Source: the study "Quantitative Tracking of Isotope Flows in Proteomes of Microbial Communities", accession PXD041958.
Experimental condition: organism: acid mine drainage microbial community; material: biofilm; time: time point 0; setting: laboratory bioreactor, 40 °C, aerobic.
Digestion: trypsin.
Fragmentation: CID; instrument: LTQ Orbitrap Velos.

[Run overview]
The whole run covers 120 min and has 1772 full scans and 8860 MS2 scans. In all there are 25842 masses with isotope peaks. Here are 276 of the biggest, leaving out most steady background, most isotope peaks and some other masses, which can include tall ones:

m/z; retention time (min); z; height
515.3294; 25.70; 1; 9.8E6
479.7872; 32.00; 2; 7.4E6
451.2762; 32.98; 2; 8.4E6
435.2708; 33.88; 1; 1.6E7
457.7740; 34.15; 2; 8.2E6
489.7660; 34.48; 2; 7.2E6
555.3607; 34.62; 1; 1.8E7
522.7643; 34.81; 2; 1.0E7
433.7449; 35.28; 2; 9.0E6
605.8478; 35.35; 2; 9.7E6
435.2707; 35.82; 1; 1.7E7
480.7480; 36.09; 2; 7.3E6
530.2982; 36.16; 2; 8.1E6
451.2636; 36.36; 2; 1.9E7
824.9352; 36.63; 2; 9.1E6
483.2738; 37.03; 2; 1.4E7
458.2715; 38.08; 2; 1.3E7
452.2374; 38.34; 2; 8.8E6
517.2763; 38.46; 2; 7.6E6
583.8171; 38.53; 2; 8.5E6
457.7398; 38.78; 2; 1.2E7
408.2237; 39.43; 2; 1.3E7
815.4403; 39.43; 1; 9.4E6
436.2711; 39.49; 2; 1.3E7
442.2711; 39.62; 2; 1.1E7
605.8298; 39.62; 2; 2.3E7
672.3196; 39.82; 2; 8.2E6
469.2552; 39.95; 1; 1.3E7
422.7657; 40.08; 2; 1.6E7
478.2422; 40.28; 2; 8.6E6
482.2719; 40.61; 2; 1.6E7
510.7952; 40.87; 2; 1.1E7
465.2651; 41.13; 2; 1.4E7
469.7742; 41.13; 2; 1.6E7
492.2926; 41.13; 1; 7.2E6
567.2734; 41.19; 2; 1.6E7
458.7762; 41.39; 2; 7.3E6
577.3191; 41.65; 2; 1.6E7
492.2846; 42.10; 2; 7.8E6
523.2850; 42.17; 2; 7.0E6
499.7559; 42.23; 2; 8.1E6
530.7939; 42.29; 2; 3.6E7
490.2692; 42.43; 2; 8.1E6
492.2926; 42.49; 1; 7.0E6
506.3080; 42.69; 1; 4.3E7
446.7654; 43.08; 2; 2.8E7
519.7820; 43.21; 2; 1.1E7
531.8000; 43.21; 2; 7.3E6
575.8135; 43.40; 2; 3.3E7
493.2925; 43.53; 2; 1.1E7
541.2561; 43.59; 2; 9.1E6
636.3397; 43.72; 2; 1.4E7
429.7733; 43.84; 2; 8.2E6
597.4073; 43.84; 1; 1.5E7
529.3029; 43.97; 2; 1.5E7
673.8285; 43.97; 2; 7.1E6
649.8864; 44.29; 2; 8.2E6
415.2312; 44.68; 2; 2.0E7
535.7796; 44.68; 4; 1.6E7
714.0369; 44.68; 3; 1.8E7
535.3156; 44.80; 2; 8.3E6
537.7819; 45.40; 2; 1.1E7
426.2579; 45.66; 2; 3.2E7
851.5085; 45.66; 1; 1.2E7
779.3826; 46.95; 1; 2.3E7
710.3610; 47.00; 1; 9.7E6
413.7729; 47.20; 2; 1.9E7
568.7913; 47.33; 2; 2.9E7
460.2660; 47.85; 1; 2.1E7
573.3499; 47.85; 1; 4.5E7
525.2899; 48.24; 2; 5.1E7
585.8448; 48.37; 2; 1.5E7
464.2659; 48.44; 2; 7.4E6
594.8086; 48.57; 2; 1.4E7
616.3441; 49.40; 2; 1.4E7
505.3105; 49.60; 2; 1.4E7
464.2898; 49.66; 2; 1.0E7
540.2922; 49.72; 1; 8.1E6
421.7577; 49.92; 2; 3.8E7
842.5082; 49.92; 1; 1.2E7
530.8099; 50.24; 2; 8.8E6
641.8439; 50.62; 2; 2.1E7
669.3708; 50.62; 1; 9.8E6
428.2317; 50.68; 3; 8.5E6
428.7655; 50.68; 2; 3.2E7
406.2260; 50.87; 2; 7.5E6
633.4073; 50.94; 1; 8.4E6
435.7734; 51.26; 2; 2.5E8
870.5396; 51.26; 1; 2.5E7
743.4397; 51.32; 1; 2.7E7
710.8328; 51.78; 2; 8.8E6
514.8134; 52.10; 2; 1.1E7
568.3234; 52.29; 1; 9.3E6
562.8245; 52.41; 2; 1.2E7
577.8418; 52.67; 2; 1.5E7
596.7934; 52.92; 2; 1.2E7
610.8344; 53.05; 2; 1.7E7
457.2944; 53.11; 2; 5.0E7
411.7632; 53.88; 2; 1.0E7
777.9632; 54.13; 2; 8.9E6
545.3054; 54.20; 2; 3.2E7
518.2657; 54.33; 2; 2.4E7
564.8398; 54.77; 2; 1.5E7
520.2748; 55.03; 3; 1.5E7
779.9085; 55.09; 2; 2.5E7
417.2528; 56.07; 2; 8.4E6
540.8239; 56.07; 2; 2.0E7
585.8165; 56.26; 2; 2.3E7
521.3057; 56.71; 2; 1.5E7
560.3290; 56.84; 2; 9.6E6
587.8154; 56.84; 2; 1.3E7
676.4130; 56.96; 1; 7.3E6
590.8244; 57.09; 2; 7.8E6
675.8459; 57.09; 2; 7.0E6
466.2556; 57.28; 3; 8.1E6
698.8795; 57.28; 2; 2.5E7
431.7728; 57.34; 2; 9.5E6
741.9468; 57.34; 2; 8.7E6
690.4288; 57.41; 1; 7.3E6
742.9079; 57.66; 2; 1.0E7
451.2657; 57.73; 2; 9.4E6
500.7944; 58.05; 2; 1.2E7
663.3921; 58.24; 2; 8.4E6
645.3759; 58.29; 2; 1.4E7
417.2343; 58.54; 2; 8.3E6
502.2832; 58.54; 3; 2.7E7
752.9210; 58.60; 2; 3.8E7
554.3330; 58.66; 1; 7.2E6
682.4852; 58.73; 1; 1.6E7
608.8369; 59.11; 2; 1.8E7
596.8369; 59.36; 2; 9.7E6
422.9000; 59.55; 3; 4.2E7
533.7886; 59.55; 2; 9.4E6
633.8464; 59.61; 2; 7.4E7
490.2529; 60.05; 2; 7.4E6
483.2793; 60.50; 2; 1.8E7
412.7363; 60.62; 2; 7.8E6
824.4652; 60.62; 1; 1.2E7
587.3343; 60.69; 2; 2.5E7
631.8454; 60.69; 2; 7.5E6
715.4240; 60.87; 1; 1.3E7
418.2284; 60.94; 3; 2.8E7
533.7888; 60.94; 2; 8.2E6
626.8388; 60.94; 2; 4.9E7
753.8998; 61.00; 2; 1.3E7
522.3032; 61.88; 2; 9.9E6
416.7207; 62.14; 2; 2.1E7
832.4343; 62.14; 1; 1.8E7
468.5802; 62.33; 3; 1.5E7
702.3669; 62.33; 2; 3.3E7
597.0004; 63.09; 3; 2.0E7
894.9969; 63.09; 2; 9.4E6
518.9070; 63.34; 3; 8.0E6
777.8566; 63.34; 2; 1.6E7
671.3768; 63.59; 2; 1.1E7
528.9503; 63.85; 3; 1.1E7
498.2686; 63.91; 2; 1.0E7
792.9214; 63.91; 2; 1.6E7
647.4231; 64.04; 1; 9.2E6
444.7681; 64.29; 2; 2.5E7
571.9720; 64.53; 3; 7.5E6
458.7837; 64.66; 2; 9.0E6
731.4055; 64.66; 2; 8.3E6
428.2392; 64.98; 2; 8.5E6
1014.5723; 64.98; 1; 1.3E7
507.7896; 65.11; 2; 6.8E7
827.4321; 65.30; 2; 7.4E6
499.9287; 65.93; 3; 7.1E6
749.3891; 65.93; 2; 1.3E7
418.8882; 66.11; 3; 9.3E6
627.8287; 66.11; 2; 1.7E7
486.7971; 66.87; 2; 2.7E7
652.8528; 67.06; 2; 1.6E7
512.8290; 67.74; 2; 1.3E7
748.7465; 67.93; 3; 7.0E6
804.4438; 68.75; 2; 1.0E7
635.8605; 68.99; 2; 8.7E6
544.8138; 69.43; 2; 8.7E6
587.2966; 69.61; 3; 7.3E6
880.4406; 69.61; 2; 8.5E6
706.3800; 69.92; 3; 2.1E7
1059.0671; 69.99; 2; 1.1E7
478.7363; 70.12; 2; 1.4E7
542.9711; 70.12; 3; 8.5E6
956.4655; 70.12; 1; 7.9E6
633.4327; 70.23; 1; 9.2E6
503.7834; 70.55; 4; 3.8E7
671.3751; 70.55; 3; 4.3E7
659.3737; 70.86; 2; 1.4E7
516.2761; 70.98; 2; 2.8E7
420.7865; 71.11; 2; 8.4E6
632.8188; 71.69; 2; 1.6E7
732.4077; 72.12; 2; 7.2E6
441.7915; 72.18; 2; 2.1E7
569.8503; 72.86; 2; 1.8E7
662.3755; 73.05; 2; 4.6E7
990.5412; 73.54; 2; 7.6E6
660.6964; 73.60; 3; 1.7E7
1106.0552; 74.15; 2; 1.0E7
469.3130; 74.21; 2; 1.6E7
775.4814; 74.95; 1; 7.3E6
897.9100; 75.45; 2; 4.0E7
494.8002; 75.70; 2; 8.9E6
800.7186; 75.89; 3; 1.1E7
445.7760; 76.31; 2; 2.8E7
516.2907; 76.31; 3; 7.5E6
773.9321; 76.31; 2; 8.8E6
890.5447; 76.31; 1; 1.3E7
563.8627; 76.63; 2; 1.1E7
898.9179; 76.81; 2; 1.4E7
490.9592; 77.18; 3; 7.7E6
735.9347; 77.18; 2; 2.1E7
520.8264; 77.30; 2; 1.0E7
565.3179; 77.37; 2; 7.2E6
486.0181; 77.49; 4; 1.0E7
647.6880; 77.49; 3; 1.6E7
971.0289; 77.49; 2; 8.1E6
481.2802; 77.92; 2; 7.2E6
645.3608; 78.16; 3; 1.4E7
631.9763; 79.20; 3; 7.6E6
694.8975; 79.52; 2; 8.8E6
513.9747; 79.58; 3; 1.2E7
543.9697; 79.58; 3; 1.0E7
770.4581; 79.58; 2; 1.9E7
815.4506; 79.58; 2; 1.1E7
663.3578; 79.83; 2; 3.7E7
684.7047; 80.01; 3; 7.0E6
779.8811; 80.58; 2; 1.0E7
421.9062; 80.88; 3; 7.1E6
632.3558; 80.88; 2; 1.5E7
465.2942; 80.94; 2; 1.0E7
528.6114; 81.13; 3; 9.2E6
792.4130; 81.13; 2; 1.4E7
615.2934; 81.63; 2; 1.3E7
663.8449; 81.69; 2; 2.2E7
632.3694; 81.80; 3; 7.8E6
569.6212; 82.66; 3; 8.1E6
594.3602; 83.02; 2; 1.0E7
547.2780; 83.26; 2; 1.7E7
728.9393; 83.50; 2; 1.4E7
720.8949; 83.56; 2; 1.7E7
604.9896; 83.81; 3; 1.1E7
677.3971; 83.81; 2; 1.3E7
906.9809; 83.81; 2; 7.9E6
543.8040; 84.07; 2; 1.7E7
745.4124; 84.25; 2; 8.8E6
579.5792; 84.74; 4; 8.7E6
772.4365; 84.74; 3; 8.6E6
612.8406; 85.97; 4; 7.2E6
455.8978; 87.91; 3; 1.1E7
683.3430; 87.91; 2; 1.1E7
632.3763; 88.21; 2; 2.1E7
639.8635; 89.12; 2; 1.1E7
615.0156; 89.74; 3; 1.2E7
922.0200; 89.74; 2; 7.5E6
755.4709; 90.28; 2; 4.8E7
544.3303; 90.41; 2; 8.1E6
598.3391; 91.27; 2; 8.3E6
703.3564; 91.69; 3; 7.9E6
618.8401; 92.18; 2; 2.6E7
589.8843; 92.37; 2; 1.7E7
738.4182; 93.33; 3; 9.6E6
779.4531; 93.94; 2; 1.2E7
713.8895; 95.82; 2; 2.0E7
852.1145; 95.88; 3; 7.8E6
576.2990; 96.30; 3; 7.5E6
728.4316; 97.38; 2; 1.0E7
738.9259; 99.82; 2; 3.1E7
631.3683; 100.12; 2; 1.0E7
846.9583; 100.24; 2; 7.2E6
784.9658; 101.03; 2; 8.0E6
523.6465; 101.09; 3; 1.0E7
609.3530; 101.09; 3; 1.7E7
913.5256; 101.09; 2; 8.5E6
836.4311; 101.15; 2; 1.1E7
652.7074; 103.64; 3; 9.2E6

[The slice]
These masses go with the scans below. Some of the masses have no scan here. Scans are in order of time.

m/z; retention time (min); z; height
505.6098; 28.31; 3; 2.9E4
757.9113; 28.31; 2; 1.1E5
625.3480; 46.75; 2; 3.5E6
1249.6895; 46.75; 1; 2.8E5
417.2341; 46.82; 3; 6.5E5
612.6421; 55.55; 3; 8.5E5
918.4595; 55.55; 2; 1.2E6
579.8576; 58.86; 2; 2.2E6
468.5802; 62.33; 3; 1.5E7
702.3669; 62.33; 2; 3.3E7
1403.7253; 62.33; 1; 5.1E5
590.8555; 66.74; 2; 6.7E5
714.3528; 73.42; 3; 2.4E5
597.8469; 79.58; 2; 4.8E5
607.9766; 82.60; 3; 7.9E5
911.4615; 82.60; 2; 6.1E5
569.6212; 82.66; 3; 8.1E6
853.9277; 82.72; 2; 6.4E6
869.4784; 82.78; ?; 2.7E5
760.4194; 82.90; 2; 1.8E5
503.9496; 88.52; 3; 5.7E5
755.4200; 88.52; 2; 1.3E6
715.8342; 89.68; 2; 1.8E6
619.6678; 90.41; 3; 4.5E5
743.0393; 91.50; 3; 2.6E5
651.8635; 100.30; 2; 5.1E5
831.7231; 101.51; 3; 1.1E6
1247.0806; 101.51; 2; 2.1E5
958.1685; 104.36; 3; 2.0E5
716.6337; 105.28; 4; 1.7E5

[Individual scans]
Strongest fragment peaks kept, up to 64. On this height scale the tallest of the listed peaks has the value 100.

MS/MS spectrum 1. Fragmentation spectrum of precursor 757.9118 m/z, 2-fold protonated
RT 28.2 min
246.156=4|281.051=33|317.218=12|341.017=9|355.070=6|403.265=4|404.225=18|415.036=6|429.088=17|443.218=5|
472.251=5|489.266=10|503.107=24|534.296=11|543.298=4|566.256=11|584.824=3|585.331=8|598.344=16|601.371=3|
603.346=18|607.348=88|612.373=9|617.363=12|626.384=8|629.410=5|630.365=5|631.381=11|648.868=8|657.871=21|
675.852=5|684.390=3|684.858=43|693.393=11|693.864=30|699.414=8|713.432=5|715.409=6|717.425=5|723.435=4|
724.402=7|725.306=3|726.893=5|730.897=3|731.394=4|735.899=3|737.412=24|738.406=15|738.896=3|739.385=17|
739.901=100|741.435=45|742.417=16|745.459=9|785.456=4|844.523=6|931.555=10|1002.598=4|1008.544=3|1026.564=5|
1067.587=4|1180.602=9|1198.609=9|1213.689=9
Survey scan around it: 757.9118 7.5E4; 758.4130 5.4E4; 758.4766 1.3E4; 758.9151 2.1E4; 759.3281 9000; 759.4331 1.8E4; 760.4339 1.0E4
Ranking: {"EATPNASVKKGDVAK": "99%"}
Explained peaks:
607.348,y12++
684.858,b14++
657.871,y13++
598.344,y12-H2O++
617.363,y6
317.218,y3
566.256,b6-H2O
693.393,y14++
931.555,y9
489.266,y5
1213.689,y12
1198.609,b12
1180.602,b12-H2O
745.459,y7
648.868,y13-H2O++
844.523,y8
675.852,b14-H2O++
1026.564,b10
1002.598,y10
684.390,y14-H2O++
1008.544,b10-H2O

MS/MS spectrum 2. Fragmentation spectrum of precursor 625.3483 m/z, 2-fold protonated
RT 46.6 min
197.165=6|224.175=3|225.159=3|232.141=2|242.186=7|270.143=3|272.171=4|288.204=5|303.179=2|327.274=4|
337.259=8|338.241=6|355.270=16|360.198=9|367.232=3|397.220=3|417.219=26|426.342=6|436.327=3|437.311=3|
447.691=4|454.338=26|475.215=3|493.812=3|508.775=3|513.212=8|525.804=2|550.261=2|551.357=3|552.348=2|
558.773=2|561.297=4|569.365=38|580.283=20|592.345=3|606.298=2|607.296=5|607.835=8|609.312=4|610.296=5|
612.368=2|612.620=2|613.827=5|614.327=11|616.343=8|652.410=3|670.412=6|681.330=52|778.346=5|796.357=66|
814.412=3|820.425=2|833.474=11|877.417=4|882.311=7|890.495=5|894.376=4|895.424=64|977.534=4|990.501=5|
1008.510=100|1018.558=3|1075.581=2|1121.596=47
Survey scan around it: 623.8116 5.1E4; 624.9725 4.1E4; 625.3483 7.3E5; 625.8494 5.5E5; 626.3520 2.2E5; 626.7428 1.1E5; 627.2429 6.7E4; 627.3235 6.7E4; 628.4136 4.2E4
Ranking: {"KIIVDTYGGAGR": "99%"}
Explained peaks:
1008.510,y10
796.357,y8
895.424,y9
681.330,y7
1121.596,y11
569.365,b5
417.219,y5
454.338,b4
580.283,y6
355.270,b3
833.474,b7
360.198,y4
616.343,parent-H2O++
337.259,b3-H2O
242.186,b2
670.412,b6
338.241,b3-NH3
426.342,a4
778.346,y8-H2O
890.495,b8
990.501,y10-H2O
327.274,a3
561.297,y11++
877.417,y9-H2O
437.311,b4-NH3
436.327,b4-H2O
225.159,b2-NH3
551.357,b5-H2O
1018.558,b10
224.175,b2-H2O
1075.581,b11
303.179,y3
232.141,y2

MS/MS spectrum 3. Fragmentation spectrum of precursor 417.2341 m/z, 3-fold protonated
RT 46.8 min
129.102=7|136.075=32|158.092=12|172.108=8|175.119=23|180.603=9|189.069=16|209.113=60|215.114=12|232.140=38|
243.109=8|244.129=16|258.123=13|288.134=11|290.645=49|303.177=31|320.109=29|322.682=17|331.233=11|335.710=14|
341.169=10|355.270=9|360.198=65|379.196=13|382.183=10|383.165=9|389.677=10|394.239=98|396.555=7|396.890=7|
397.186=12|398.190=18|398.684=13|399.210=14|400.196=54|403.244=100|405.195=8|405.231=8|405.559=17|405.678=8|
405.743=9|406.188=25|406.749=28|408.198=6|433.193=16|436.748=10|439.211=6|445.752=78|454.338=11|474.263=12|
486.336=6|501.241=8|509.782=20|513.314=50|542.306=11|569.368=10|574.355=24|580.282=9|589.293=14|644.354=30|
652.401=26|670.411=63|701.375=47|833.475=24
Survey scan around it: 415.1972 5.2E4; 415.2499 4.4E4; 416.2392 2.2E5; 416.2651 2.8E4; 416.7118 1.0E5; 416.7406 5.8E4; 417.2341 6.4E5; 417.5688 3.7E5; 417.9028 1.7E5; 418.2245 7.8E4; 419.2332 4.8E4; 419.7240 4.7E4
Same neutral mass as scan 2, at another charge and at about the same time. Recurring here: scan 2's b4, b5, b6, b7, y2, y3, y4 and y6.
Ranking: {"KIIVDTYGGAGR": "99%"}
Explained peaks:
445.752,b8++
360.198,y4
670.411,b6
209.113,y5++
400.196,y5-NH3
290.645,y6++
232.140,y2
136.075,immonium Y
303.177,y3
652.401,b6-H2O
833.475,b7
175.119,y1
509.782,b10++
335.710,b6++
398.684,y8++
474.263,b9++
215.114,y2-NH3
158.092,y1-NH3
454.338,b4
436.748,b8-H2O++
341.169,y7++
389.677,y8-H2O++
569.368,b5
355.270,b3
580.282,y6
180.603,y4++
243.109,GGAG internal
439.211,y9-H2O++

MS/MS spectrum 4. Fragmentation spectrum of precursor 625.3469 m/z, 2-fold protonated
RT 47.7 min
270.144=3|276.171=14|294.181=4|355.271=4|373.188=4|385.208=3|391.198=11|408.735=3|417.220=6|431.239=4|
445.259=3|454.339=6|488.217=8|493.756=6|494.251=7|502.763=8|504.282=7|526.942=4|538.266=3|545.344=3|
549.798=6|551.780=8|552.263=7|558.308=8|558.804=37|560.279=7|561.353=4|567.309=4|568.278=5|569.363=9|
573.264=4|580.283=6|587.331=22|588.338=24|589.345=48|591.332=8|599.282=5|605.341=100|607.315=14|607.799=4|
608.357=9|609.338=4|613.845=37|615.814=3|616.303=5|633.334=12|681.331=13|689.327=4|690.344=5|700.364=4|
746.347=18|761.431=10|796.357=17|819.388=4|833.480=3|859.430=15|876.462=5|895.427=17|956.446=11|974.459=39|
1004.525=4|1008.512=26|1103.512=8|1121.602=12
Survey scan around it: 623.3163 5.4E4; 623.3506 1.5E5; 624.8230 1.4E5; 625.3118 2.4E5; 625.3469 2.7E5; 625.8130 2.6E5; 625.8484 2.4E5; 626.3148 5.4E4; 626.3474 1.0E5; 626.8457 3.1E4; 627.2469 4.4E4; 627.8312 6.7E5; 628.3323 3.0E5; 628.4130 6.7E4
The same neutral mass as scan 3, at another charge. The peaks in common include that scan's b3, b4, b5, b7 and y6.
Ranking: {"KIIVDTYGGAGR": "99%"}
Explained peaks:
1008.512,y10
895.427,y9
796.357,y8
681.331,y7
1121.602,y11
569.363,b5
417.220,y5
580.283,y6
454.339,b4
355.271,b3
833.480,b7

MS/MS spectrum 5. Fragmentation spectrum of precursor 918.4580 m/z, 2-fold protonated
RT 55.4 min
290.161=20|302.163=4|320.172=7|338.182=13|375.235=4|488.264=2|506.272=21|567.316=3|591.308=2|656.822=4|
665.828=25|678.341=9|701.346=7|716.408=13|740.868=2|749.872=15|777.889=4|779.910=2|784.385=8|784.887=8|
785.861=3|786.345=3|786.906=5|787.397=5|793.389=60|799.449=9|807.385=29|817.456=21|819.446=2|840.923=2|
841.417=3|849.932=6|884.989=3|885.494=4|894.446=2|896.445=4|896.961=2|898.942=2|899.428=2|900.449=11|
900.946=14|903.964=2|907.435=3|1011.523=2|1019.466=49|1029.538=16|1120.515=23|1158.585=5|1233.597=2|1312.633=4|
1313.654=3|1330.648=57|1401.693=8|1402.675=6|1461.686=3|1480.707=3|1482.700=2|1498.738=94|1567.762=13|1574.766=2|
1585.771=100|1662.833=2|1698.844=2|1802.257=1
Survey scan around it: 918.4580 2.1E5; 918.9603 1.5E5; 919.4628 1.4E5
Ranking: {"HISPAPLTPDESSELSR": "99%"}
Explained peaks:
1585.771,y15
1498.738,y14
793.389,y15++
1330.648,y12
1019.466,y9
807.385,y7
665.828,y12++
1120.515,y10
817.456,b8
506.272,b5
1029.538,b10
749.872,y14++
338.182,b3
716.408,b7
1567.762,y15-H2O
678.341,y6
799.449,b8-H2O
784.887,y15-H2O++ 13C
784.385,y15-H2O++
1401.693,y13
320.172,b3-H2O
701.346,y13++
849.932,y16++
1158.585,b11
656.822,y12-H2O++
375.235,y3
1312.633,y12-H2O
1461.686,b14
841.417,y16-NH3++
1233.597,y11
488.264,b5-H2O
840.923,y16-H2O++
591.308,y5
1011.523,b10-H2O
1698.844,y16
1574.766,b15
740.868,y14-H2O++

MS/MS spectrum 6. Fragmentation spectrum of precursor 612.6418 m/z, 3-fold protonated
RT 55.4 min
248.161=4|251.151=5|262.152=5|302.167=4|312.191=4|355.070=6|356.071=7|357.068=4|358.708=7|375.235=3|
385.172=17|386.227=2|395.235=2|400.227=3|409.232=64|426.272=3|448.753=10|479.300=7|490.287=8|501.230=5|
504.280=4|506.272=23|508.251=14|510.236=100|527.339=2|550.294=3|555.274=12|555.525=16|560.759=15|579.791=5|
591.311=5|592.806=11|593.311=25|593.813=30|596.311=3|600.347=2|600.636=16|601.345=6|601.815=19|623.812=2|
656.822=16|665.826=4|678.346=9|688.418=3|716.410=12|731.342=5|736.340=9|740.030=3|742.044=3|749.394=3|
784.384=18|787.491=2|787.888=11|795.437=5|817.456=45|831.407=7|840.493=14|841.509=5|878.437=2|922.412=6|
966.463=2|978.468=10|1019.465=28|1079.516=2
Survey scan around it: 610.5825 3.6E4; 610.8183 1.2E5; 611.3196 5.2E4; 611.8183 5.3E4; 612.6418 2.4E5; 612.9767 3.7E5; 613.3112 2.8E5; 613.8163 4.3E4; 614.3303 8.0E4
Same neutral mass as scan 5, at another charge and at about the same time. Recurring here: that scan's b5, b7, b8, y3, y5, y6, y9 and y12++.
Ranking: {"HISPAPLTPDESSELSR": "99%"}
Explained peaks:
510.236,y9++
409.232,b8++
817.456,b8
1019.465,y9
506.272,b5
784.384,y15-H2O++
656.822,y12-H2O++
560.759,y10++
716.410,b7
787.888,b15++
448.753,b9-H2O++
678.346,y6
831.407,b16++
358.708,b7++
922.412,y8
501.230,y9-H2O++
251.151,b2
591.311,y5
731.342,b14++
262.152,y2
579.791,b11++
665.826,y12++
312.191,PLT internal
504.280,y4
302.167,b6++
375.235,y3
400.227,b8-H2O++
688.418,a7

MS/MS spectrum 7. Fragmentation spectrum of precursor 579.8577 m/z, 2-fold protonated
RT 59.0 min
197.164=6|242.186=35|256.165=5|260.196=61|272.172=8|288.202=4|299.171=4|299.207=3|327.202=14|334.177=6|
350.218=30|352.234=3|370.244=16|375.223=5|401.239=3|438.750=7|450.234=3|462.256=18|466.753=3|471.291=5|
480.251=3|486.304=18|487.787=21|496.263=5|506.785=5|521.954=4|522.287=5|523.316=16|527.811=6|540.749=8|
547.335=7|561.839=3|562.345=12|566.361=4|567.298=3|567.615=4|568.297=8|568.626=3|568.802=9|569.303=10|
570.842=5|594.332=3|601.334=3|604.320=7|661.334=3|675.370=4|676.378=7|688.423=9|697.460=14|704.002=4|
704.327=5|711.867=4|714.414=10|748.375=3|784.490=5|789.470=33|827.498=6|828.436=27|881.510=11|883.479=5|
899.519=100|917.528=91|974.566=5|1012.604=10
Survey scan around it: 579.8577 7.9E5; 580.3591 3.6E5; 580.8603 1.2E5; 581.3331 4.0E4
Ranking: {"LKQTLLSDIK": "99%"}
Explained peaks:
899.519,b8
917.528,y8
260.196,y2
242.186,b2
789.470,y7
462.256,y4
523.316,y9++
370.244,b3
697.460,b6
881.510,b8-H2O
1012.604,b9
688.423,y6
375.223,y3
784.490,b7
471.291,b4
566.361,b5-H2O
352.234,b3-H2O

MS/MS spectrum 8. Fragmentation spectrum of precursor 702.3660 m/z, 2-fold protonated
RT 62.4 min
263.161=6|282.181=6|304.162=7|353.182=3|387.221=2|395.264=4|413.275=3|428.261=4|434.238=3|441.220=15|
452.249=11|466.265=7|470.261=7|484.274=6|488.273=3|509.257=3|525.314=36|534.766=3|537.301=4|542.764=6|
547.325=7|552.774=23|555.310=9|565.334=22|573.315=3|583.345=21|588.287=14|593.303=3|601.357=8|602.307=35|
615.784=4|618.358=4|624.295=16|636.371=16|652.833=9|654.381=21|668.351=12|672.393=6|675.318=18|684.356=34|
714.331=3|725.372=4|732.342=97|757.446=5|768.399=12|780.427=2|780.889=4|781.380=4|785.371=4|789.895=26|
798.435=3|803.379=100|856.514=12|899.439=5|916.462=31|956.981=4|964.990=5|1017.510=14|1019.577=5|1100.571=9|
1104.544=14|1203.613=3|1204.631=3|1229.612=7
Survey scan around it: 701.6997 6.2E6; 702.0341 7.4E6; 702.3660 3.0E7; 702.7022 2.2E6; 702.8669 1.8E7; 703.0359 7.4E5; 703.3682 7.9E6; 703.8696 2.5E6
Ranking: {"VTVSTIAGSFHER": "99%"}
Explained peaks:
803.379,y7
732.342,y6
602.307,y11++
916.462,y8
552.774,y10++
654.381,b7-H2O
583.345,b6-H2O
675.318,y5
441.220,y3
588.287,y4
1017.510,y9
1104.544,y10
1100.571,b11
652.833,y12++
601.357,b6
1229.612,b12
304.162,y2
470.261,b5-H2O
672.393,b7
282.181,b3-H2O
899.439,y8-NH3
785.371,y7-H2O
1203.613,y11
714.331,y6-H2O
509.257,y9++
488.273,b5
593.303,y11-H2O++
798.435,b9-H2O
387.221,b4

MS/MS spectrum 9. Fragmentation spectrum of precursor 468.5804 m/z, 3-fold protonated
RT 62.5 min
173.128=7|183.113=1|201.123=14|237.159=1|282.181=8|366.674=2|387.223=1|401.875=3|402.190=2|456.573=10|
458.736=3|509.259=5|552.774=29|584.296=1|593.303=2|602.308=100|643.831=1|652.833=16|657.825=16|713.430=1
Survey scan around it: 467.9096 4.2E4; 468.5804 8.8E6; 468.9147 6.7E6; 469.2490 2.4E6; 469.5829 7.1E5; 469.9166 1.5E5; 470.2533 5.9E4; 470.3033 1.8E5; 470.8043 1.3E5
Same neutral mass as scan 8, at another charge and at about the same time. Shared peaks include that scan's b4, y9++, y10++, y11++ and y12++.
Ranking: {"VTVSTIAGSFHER": "99%"}
Explained peaks:
602.308,y11++
552.774,y10++
652.833,y12++
201.123,b2
282.181,b3-H2O
173.128,a2
509.259,y9++
458.736,y8++
401.875,y11+++
593.303,y11-H2O++
366.674,y6++
402.190,y7++
387.223,b4
183.113,b2-H2O
643.831,y12-H2O++

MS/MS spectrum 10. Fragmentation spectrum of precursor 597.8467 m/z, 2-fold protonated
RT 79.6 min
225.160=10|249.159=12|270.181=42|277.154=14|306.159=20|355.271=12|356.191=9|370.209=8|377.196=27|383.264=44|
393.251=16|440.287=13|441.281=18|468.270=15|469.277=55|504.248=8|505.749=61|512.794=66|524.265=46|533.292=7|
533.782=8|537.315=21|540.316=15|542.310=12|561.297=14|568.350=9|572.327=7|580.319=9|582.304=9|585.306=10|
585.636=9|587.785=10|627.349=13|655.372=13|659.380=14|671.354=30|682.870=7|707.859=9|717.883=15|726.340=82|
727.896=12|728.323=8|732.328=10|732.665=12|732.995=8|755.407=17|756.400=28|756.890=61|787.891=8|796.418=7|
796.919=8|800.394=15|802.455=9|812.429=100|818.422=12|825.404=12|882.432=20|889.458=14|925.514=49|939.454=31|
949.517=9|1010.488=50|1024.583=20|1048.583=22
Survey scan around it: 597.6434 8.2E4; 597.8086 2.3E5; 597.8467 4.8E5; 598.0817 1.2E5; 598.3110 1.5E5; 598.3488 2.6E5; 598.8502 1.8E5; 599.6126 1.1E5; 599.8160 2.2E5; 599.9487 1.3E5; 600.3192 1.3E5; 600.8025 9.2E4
Ranking: {"AVVLGQSFFVK": "99%"}
Explained peaks:
812.429,y7
512.794,y9++
925.514,y8
383.264,b4
270.181,b3
1048.583,b10
1024.583,y9
755.407,y6
393.251,y3
540.316,y4
655.372,b7
440.287,b5
627.349,y5
355.271,a4
949.517,b9
568.350,b6

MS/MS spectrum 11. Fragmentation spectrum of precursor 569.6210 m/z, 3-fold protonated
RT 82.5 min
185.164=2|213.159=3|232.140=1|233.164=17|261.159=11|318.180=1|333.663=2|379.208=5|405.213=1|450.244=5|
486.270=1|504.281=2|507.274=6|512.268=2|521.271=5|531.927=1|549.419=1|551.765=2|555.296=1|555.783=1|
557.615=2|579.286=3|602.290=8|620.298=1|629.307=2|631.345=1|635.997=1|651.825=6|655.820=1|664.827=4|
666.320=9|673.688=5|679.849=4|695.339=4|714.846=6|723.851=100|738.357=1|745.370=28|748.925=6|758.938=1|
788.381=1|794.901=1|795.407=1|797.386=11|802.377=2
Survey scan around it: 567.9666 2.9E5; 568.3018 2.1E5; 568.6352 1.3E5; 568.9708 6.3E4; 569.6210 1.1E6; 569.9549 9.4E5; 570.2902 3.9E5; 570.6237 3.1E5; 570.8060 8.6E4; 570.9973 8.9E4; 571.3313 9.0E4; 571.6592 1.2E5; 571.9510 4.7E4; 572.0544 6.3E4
Ranking: {"LFGSVTAHDISEAFGR": "99%"}
Explained peaks:
723.851,y14++
233.164,a2
261.159,b2
797.386,y15++
666.320,y6
602.290,y11++
651.825,y12++
714.846,y14-H2O++
450.244,y4
521.271,b10++
379.208,y3
695.339,y13++
664.827,b13++
579.286,y5
629.307,b12++
551.765,y10++
333.663,y6++
512.268,b10-H2O++
504.281,b5
620.298,b12-H2O++
655.820,b13-H2O++
555.783,b11-H2O++
232.140,y2
795.407,b8-H2O
405.213,b4
788.381,y15-H2O++
738.357,b14++
318.180,b3
531.927,y15+++
486.270,b5-H2O

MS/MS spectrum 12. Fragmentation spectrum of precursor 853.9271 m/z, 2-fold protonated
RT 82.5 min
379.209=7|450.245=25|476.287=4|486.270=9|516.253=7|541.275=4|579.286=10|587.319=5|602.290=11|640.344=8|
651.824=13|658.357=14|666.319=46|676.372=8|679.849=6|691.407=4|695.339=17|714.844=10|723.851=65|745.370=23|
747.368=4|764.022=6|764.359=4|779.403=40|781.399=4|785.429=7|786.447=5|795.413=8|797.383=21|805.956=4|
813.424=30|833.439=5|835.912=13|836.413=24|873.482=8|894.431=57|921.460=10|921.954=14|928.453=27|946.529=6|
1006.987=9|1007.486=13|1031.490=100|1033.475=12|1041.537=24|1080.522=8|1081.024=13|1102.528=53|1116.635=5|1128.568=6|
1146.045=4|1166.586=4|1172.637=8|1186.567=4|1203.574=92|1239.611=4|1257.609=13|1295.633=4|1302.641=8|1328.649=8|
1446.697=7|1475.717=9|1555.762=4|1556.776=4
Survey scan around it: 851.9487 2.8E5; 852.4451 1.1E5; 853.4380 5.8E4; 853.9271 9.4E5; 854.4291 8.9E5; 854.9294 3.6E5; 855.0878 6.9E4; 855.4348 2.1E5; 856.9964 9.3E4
Same neutral mass as scan 11, at another charge and at about the same time. Recurring here: that scan's y4, y5, y6, y11++, y12++, y13++, y14++ and y15++.
Ranking: {"LFGSVTAHDISEAFGR": "99%"}
Explained peaks:
1031.490,y9
1203.574,y11
723.851,y14++
894.431,y8
1102.528,y10
666.319,y6
779.403,y7
813.424,b8
928.453,b9
450.245,y4
1041.537,b10
797.383,y15++
695.339,y13++
658.357,b7-H2O
1257.609,b12
651.824,y12++
602.290,y11++
579.286,y5
714.844,y14-H2O++
486.270,b5-H2O
1475.717,b14
795.413,b8-H2O
1302.641,y12
1328.649,b13
676.372,b7
379.209,y3
785.429,a8
1446.697,y14
516.253,y9++
1128.568,b11
587.319,b6-H2O

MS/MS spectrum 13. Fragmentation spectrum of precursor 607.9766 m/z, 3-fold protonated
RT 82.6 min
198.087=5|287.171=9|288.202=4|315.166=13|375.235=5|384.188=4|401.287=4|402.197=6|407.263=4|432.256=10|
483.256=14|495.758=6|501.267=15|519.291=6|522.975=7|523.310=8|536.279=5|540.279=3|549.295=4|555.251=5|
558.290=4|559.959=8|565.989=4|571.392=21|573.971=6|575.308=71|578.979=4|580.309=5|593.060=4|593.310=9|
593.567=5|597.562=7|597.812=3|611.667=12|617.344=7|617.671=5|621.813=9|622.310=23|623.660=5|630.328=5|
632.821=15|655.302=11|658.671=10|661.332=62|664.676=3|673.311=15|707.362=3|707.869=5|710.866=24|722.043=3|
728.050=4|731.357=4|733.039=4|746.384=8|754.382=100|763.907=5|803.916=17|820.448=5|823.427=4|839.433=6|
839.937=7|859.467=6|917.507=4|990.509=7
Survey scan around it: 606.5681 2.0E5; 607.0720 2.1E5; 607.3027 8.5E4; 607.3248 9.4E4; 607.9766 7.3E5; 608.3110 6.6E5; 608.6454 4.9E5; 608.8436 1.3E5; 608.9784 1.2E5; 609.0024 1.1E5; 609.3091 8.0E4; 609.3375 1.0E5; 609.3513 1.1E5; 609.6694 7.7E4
Ranking: {"GSAVSVGN(+0.98)PHFVFFVEK": "90%"}
Explained peaks:
754.382,y13++
575.308,y9++
661.332,y11++
710.866,y12++
803.916,y14++
673.311,b8
632.821,y10++
501.267,b6
483.256,b6-H2O
315.166,b4
655.302,b8-H2O
287.171,a4
559.959,y15+++
839.937,y15++ 13C
839.433,y15++
402.197,b5
536.279,y14+++
198.087,b3-H2O
558.290,b7
384.188,b5-H2O
540.279,b7-H2O

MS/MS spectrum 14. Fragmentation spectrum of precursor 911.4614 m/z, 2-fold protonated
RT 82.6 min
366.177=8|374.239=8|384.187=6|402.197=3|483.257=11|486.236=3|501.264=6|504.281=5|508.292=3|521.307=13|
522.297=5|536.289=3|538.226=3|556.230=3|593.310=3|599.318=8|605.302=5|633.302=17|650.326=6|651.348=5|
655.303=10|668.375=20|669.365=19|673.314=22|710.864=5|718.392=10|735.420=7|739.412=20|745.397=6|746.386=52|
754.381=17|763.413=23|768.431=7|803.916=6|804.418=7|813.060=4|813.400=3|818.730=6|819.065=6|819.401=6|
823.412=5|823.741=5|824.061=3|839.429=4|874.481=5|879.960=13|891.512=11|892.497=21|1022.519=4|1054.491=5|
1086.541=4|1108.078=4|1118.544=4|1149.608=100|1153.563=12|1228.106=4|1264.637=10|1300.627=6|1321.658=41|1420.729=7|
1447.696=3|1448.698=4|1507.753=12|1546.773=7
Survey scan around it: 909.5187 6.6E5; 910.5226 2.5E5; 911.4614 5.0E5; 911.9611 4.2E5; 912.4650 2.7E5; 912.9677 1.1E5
Same neutral mass as scan 13, in a different charge state and at about the same time. Shared peaks include that scan's b5, b6, b8, y12++, y13++, y14++ and y15++.
Ranking: {"GSAVSVGN(+0.98)PHFVFFVEK": "99%"}
Explained peaks:
1149.608,y9
1321.658,y11
673.314,b8
669.365,y5
754.381,y13++
1507.753,y13
1153.563,b12
483.257,b6-H2O
655.303,b8-H2O
1264.637,y10
1420.729,y12
1546.773,b15
804.418,y14++ 13C
768.431,y6
1300.627,b13
384.187,b5-H2O
501.264,b6
803.916,y14++
522.297,y4
651.348,y5-H2O
710.864,y12++
1054.491,b11
504.281,y4-H2O
839.429,y15++
1448.698,b14 13C
1447.696,b14
402.197,b5

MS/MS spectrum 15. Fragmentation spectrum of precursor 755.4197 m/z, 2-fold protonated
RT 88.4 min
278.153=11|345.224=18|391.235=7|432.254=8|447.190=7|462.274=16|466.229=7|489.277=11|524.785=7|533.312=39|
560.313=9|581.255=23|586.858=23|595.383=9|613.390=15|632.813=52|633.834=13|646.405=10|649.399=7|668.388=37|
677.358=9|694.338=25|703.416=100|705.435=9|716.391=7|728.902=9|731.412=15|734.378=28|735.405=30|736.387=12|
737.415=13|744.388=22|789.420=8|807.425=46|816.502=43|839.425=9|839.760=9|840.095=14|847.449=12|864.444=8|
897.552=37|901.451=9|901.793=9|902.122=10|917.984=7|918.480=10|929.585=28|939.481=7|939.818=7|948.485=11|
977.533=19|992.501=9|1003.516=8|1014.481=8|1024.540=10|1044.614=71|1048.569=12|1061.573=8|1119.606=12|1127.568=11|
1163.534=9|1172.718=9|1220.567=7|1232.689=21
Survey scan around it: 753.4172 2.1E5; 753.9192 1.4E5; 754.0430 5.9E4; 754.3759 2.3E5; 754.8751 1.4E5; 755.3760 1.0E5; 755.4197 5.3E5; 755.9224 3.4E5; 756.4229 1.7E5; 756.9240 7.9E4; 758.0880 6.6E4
Ranking: {"SSYKDLLGIAAIMK": "99%"}
Explained peaks:
703.416,y7
1044.614,y10
807.425,b7
816.502,y8
533.312,y5
668.388,y12++
929.585,y9
694.338,b6
586.858,y11++
581.255,b5
1232.689,b12
977.533,b9
462.274,y4
1119.606,b11
1048.569,b10
278.153,y2
1172.718,y11
864.444,b8
789.420,b7-H2O
466.229,b4
524.785,b10++
391.235,y3

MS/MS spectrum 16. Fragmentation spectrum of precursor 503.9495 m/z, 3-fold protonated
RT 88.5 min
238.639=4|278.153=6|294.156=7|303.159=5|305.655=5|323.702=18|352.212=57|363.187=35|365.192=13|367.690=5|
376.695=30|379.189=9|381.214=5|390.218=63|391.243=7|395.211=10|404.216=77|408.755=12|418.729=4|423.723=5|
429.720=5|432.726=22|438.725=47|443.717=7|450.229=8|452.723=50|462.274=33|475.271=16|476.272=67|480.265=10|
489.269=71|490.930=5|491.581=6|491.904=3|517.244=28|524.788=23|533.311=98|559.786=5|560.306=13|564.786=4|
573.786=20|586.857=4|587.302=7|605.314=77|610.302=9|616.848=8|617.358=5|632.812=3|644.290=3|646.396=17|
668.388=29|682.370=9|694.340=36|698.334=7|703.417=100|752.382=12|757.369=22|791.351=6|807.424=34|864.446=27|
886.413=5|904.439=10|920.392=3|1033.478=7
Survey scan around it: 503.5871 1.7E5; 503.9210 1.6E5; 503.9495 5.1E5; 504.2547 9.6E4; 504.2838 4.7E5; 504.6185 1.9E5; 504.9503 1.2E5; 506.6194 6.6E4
The same neutral mass as scan 15, at another charge and at about the same time. Shared peaks include that scan's b8, b10++, y2, y4, y5, y7, y11++ and y12++.
Ranking: {"SSYKDLLGIAAIMK": "99%"}
Explained peaks:
703.417,y7
533.311,y5
404.216,b7++
489.269,b9++
352.212,y7++
694.340,b6
807.424,b7
462.274,y4
668.388,y12++
864.446,b8
524.788,b10++
432.726,b8++
323.702,y6++
646.396,y6
560.306,b11++
408.755,y8++
395.211,b7-H2O++
480.265,b9-H2O++
682.370,b13++
616.848,b12++
278.153,y2
423.723,b8-H2O++
586.857,y11++

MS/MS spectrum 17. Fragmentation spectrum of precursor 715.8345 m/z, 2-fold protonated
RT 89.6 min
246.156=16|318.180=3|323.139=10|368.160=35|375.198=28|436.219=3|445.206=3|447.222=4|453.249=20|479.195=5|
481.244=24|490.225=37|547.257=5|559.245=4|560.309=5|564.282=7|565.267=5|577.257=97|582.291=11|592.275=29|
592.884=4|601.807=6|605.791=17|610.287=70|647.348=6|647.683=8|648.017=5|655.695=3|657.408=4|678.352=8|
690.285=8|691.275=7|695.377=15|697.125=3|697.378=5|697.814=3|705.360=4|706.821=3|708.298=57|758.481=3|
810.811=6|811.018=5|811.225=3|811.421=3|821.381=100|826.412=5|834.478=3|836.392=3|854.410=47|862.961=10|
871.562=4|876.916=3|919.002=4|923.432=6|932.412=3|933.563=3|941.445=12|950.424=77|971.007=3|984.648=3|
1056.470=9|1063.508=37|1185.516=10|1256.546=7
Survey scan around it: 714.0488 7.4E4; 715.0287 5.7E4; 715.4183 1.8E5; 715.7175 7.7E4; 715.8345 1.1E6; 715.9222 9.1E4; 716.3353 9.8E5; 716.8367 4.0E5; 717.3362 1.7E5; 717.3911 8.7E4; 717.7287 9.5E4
Ranking: {"YGFLEIMSDEAR": "99%"}
Explained peaks:
821.381,y7
577.257,y5
950.424,y8
610.287,b5
708.298,y6
854.410,b7
490.225,y4
1063.508,y9
368.160,b3
592.275,b5-H2O
375.198,y3
481.244,b4
453.249,a4
605.791,y10++
246.156,y2
941.445,b8
582.291,a5
1185.516,b10
1056.470,b9
690.285,y6-H2O
1256.546,b11
691.275,y6-NH3
923.432,b8-H2O
826.412,a7
705.360,b6-H2O
559.245,y5-H2O
447.222,GFLE internal
318.180,GFL internal
932.412,y8-H2O

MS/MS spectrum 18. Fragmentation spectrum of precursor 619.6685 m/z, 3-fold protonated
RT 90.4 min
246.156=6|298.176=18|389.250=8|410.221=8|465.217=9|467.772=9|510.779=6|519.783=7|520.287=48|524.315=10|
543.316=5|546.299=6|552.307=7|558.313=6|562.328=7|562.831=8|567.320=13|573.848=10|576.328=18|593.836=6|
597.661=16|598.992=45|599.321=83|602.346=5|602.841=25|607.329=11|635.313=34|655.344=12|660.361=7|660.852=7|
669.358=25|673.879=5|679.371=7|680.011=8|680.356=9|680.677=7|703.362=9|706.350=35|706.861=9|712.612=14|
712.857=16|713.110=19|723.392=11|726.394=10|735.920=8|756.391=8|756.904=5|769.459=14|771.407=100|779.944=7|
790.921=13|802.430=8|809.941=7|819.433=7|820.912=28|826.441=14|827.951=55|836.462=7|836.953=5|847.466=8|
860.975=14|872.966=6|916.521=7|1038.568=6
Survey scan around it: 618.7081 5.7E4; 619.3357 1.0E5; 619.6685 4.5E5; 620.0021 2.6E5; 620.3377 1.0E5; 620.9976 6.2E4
Ranking: {"TTIPFHLEVLADPTFR": "90%"}
Explained peaks:
771.407,y13++
827.951,y14++
520.287,y4
706.350,y6
635.313,y5
602.841,b11-H2O++
669.358,b12++
298.176,b3-H2O
576.328,b10++
567.320,b10-H2O++
410.221,y7++
519.783,b9++
819.433,y7
1038.568,b9
510.779,b9-H2O++

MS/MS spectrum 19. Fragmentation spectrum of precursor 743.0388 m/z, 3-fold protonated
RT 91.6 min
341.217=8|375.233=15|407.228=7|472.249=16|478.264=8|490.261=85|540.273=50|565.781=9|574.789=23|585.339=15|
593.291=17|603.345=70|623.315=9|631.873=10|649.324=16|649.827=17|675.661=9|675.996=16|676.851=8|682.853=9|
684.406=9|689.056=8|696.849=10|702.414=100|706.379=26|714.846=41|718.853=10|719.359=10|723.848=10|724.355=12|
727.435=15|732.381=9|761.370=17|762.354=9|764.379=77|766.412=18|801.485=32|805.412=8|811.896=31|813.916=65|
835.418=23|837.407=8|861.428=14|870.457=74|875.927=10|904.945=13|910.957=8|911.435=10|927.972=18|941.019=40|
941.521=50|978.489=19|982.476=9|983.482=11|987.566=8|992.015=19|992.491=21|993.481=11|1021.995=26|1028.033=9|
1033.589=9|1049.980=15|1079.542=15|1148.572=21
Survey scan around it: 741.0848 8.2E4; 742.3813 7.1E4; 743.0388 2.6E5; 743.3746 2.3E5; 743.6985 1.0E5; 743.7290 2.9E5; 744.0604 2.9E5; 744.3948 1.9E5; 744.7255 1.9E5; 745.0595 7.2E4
Ranking: {"LASFSVWNKDPFELDAYPK": "99%"}
Explained peaks:
540.273,y9++
811.896,y13++
1021.995,y17++
706.379,y6
835.418,y7
574.789,b10++
1148.572,b10
761.370,b13++
593.291,y5
1079.542,y9
861.428,y14++
904.945,y15++
719.359,y12++ 13C
696.849,b12++
718.853,y12++
565.781,b10-H2O++
623.315,b11++
478.264,y4
407.228,y3

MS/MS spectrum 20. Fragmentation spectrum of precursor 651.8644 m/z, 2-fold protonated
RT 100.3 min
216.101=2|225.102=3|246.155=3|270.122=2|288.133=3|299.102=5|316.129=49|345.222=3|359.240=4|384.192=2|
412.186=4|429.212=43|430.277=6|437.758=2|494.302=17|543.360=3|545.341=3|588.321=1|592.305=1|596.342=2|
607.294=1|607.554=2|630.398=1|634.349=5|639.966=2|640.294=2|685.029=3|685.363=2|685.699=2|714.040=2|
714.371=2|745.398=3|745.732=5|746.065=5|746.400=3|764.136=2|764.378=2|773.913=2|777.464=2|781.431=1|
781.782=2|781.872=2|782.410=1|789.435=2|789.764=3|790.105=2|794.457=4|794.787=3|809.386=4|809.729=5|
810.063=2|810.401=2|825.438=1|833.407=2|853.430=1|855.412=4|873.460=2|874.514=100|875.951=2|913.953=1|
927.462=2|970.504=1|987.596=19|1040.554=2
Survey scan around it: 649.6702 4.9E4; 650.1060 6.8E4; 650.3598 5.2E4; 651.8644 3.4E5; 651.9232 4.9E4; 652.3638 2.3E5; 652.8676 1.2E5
Ranking: {"WEIPFSLALAR": "99%"}
Explained peaks:
874.514,y8
316.129,b2
429.212,b3
987.596,y9
494.302,y9++
430.277,y4
359.240,y3
288.133,a2
246.155,y2
543.360,y5
777.464,y7
437.758,y8++
630.398,y6

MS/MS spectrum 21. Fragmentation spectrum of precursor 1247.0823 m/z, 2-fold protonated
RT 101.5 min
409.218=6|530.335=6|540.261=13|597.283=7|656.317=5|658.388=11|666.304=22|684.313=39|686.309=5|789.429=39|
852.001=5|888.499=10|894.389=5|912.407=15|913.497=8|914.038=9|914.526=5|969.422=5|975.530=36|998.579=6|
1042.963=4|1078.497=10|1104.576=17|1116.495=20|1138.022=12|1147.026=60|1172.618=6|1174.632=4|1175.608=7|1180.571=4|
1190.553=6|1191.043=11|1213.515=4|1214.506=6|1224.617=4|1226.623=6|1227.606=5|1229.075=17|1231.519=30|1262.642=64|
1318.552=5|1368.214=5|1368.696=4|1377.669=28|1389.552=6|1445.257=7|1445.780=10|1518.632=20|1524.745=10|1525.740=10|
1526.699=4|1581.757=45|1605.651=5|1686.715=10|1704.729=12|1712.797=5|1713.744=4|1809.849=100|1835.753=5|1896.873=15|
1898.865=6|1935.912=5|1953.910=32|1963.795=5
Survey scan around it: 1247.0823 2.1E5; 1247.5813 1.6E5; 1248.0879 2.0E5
Ranking: {"ISHAMGSPMGFDSAESVMQEILR": "99%"}
Explained peaks:
1809.849,y16
1262.642,y11
1147.026,y21++
1581.757,y14
789.429,y6
684.313,b7
975.530,y8
1953.910,y18
1231.519,b12
1377.669,y12
666.304,b7-H2O
1518.632,b15
1116.495,b11
1104.576,y9
912.407,b9
1896.873,y17
540.261,b5
1138.022,y21-H2O++
1704.729,b17
658.388,y5
888.499,y7
1686.715,b17-H2O
1078.497,y20++
1525.740,y13 13C
1524.745,y13
1175.608,y10
597.283,b6
530.335,y4
409.218,b4
1190.553,y22++
656.317,a7
1935.912,y18-H2O
1835.753,b18
1318.552,b13
894.389,b9-H2O
969.422,b10
1605.651,b16
1712.797,y15
1213.515,b12-H2O
1042.963,y19++

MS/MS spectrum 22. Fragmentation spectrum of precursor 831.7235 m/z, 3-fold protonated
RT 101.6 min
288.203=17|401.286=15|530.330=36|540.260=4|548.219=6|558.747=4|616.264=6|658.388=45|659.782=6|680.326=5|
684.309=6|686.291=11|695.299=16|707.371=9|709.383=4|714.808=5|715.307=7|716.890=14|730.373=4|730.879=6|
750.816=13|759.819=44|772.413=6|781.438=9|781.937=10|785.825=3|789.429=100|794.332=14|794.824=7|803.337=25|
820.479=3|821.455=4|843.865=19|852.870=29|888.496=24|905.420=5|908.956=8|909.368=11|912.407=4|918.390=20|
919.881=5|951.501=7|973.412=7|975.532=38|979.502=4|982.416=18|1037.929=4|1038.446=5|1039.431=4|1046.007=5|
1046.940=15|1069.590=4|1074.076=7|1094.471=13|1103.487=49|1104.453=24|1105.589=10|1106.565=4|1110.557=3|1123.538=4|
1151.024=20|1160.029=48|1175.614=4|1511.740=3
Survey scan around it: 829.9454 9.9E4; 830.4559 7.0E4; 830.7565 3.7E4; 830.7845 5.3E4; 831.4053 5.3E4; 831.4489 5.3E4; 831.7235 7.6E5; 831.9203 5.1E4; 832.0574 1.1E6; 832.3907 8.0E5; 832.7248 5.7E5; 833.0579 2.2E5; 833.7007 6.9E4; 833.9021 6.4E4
Same neutral mass as scan 21, in a different charge state and at about the same time. Recurring here: that scan's b7, b9, y4, y5, y6, y7, y8 and y10.
Ranking: {"ISHAMGSPMGFDSAESVMQEILR": "99%"}
Explained peaks:
789.429,y6
1103.487,b21++
1160.029,b22++
658.388,y5
759.819,b15++
975.532,y8
530.330,y4
852.870,b17++
803.337,b16++
888.496,y7
1151.024,b22-H2O++
918.390,b18++
843.865,b17-H2O++
982.416,b19++
288.203,y2
695.299,b14++
401.286,y3
1046.940,b20++
794.332,b16-H2O++
750.816,b15-H2O++
1094.471,b21-H2O++
686.291,b14-H2O++
973.412,b19-H2O++
659.782,b13++
616.264,b12++
684.309,b7
548.219,PMGFD internal
905.420,y16++
680.326,y12-H2O++
1037.929,b20-H2O++
540.260,b5
912.407,b9
1175.614,y10
558.747,b11++

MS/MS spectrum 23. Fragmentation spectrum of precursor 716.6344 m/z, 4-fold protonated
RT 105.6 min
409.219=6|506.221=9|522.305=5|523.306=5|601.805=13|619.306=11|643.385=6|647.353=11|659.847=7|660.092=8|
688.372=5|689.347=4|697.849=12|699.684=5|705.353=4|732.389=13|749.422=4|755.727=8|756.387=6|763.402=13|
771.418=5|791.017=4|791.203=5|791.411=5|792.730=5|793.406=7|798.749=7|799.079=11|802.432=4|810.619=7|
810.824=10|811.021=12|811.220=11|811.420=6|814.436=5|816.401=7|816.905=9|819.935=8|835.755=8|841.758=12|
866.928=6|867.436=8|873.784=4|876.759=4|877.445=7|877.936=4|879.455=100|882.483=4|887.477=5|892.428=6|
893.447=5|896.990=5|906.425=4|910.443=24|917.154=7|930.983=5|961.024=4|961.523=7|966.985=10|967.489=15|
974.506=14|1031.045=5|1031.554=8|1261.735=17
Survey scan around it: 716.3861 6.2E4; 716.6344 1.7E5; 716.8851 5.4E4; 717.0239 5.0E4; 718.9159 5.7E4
Ranking: unknown

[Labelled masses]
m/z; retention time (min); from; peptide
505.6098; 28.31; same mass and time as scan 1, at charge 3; EATPNASVKKGDVAK
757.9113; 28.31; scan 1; EATPNASVKKGDVAK
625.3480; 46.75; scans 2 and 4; KIIVDTYGGAGR
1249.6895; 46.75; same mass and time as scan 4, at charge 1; KIIVDTYGGAGR
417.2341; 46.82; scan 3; KIIVDTYGGAGR
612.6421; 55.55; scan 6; HISPAPLTPDESSELSR
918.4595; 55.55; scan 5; HISPAPLTPDESSELSR
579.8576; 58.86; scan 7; LKQTLLSDIK
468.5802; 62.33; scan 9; VTVSTIAGSFHER
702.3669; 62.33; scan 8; VTVSTIAGSFHER
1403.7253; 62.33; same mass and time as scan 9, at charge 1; VTVSTIAGSFHER
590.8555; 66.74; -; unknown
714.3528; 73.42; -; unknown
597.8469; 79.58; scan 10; AVVLGQSFFVK
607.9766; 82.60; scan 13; GSAVSVGN(+0.98)PHFVFFVEK
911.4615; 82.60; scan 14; GSAVSVGN(+0.98)PHFVFFVEK
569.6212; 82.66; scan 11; LFGSVTAHDISEAFGR
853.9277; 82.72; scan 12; LFGSVTAHDISEAFGR
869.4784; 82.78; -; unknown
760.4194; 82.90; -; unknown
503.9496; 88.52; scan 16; SSYKDLLGIAAIMK
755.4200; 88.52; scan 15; SSYKDLLGIAAIMK
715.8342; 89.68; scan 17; YGFLEIMSDEAR
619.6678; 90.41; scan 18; TTIPFHLEVLADPTFR
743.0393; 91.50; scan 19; LASFSVWNKDPFELDAYPK
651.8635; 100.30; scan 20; WEIPFSLALAR
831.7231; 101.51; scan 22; ISHAMGSPMGFDSAESVMQEILR
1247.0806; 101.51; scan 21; ISHAMGSPMGFDSAESVMQEILR
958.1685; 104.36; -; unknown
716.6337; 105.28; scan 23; unknown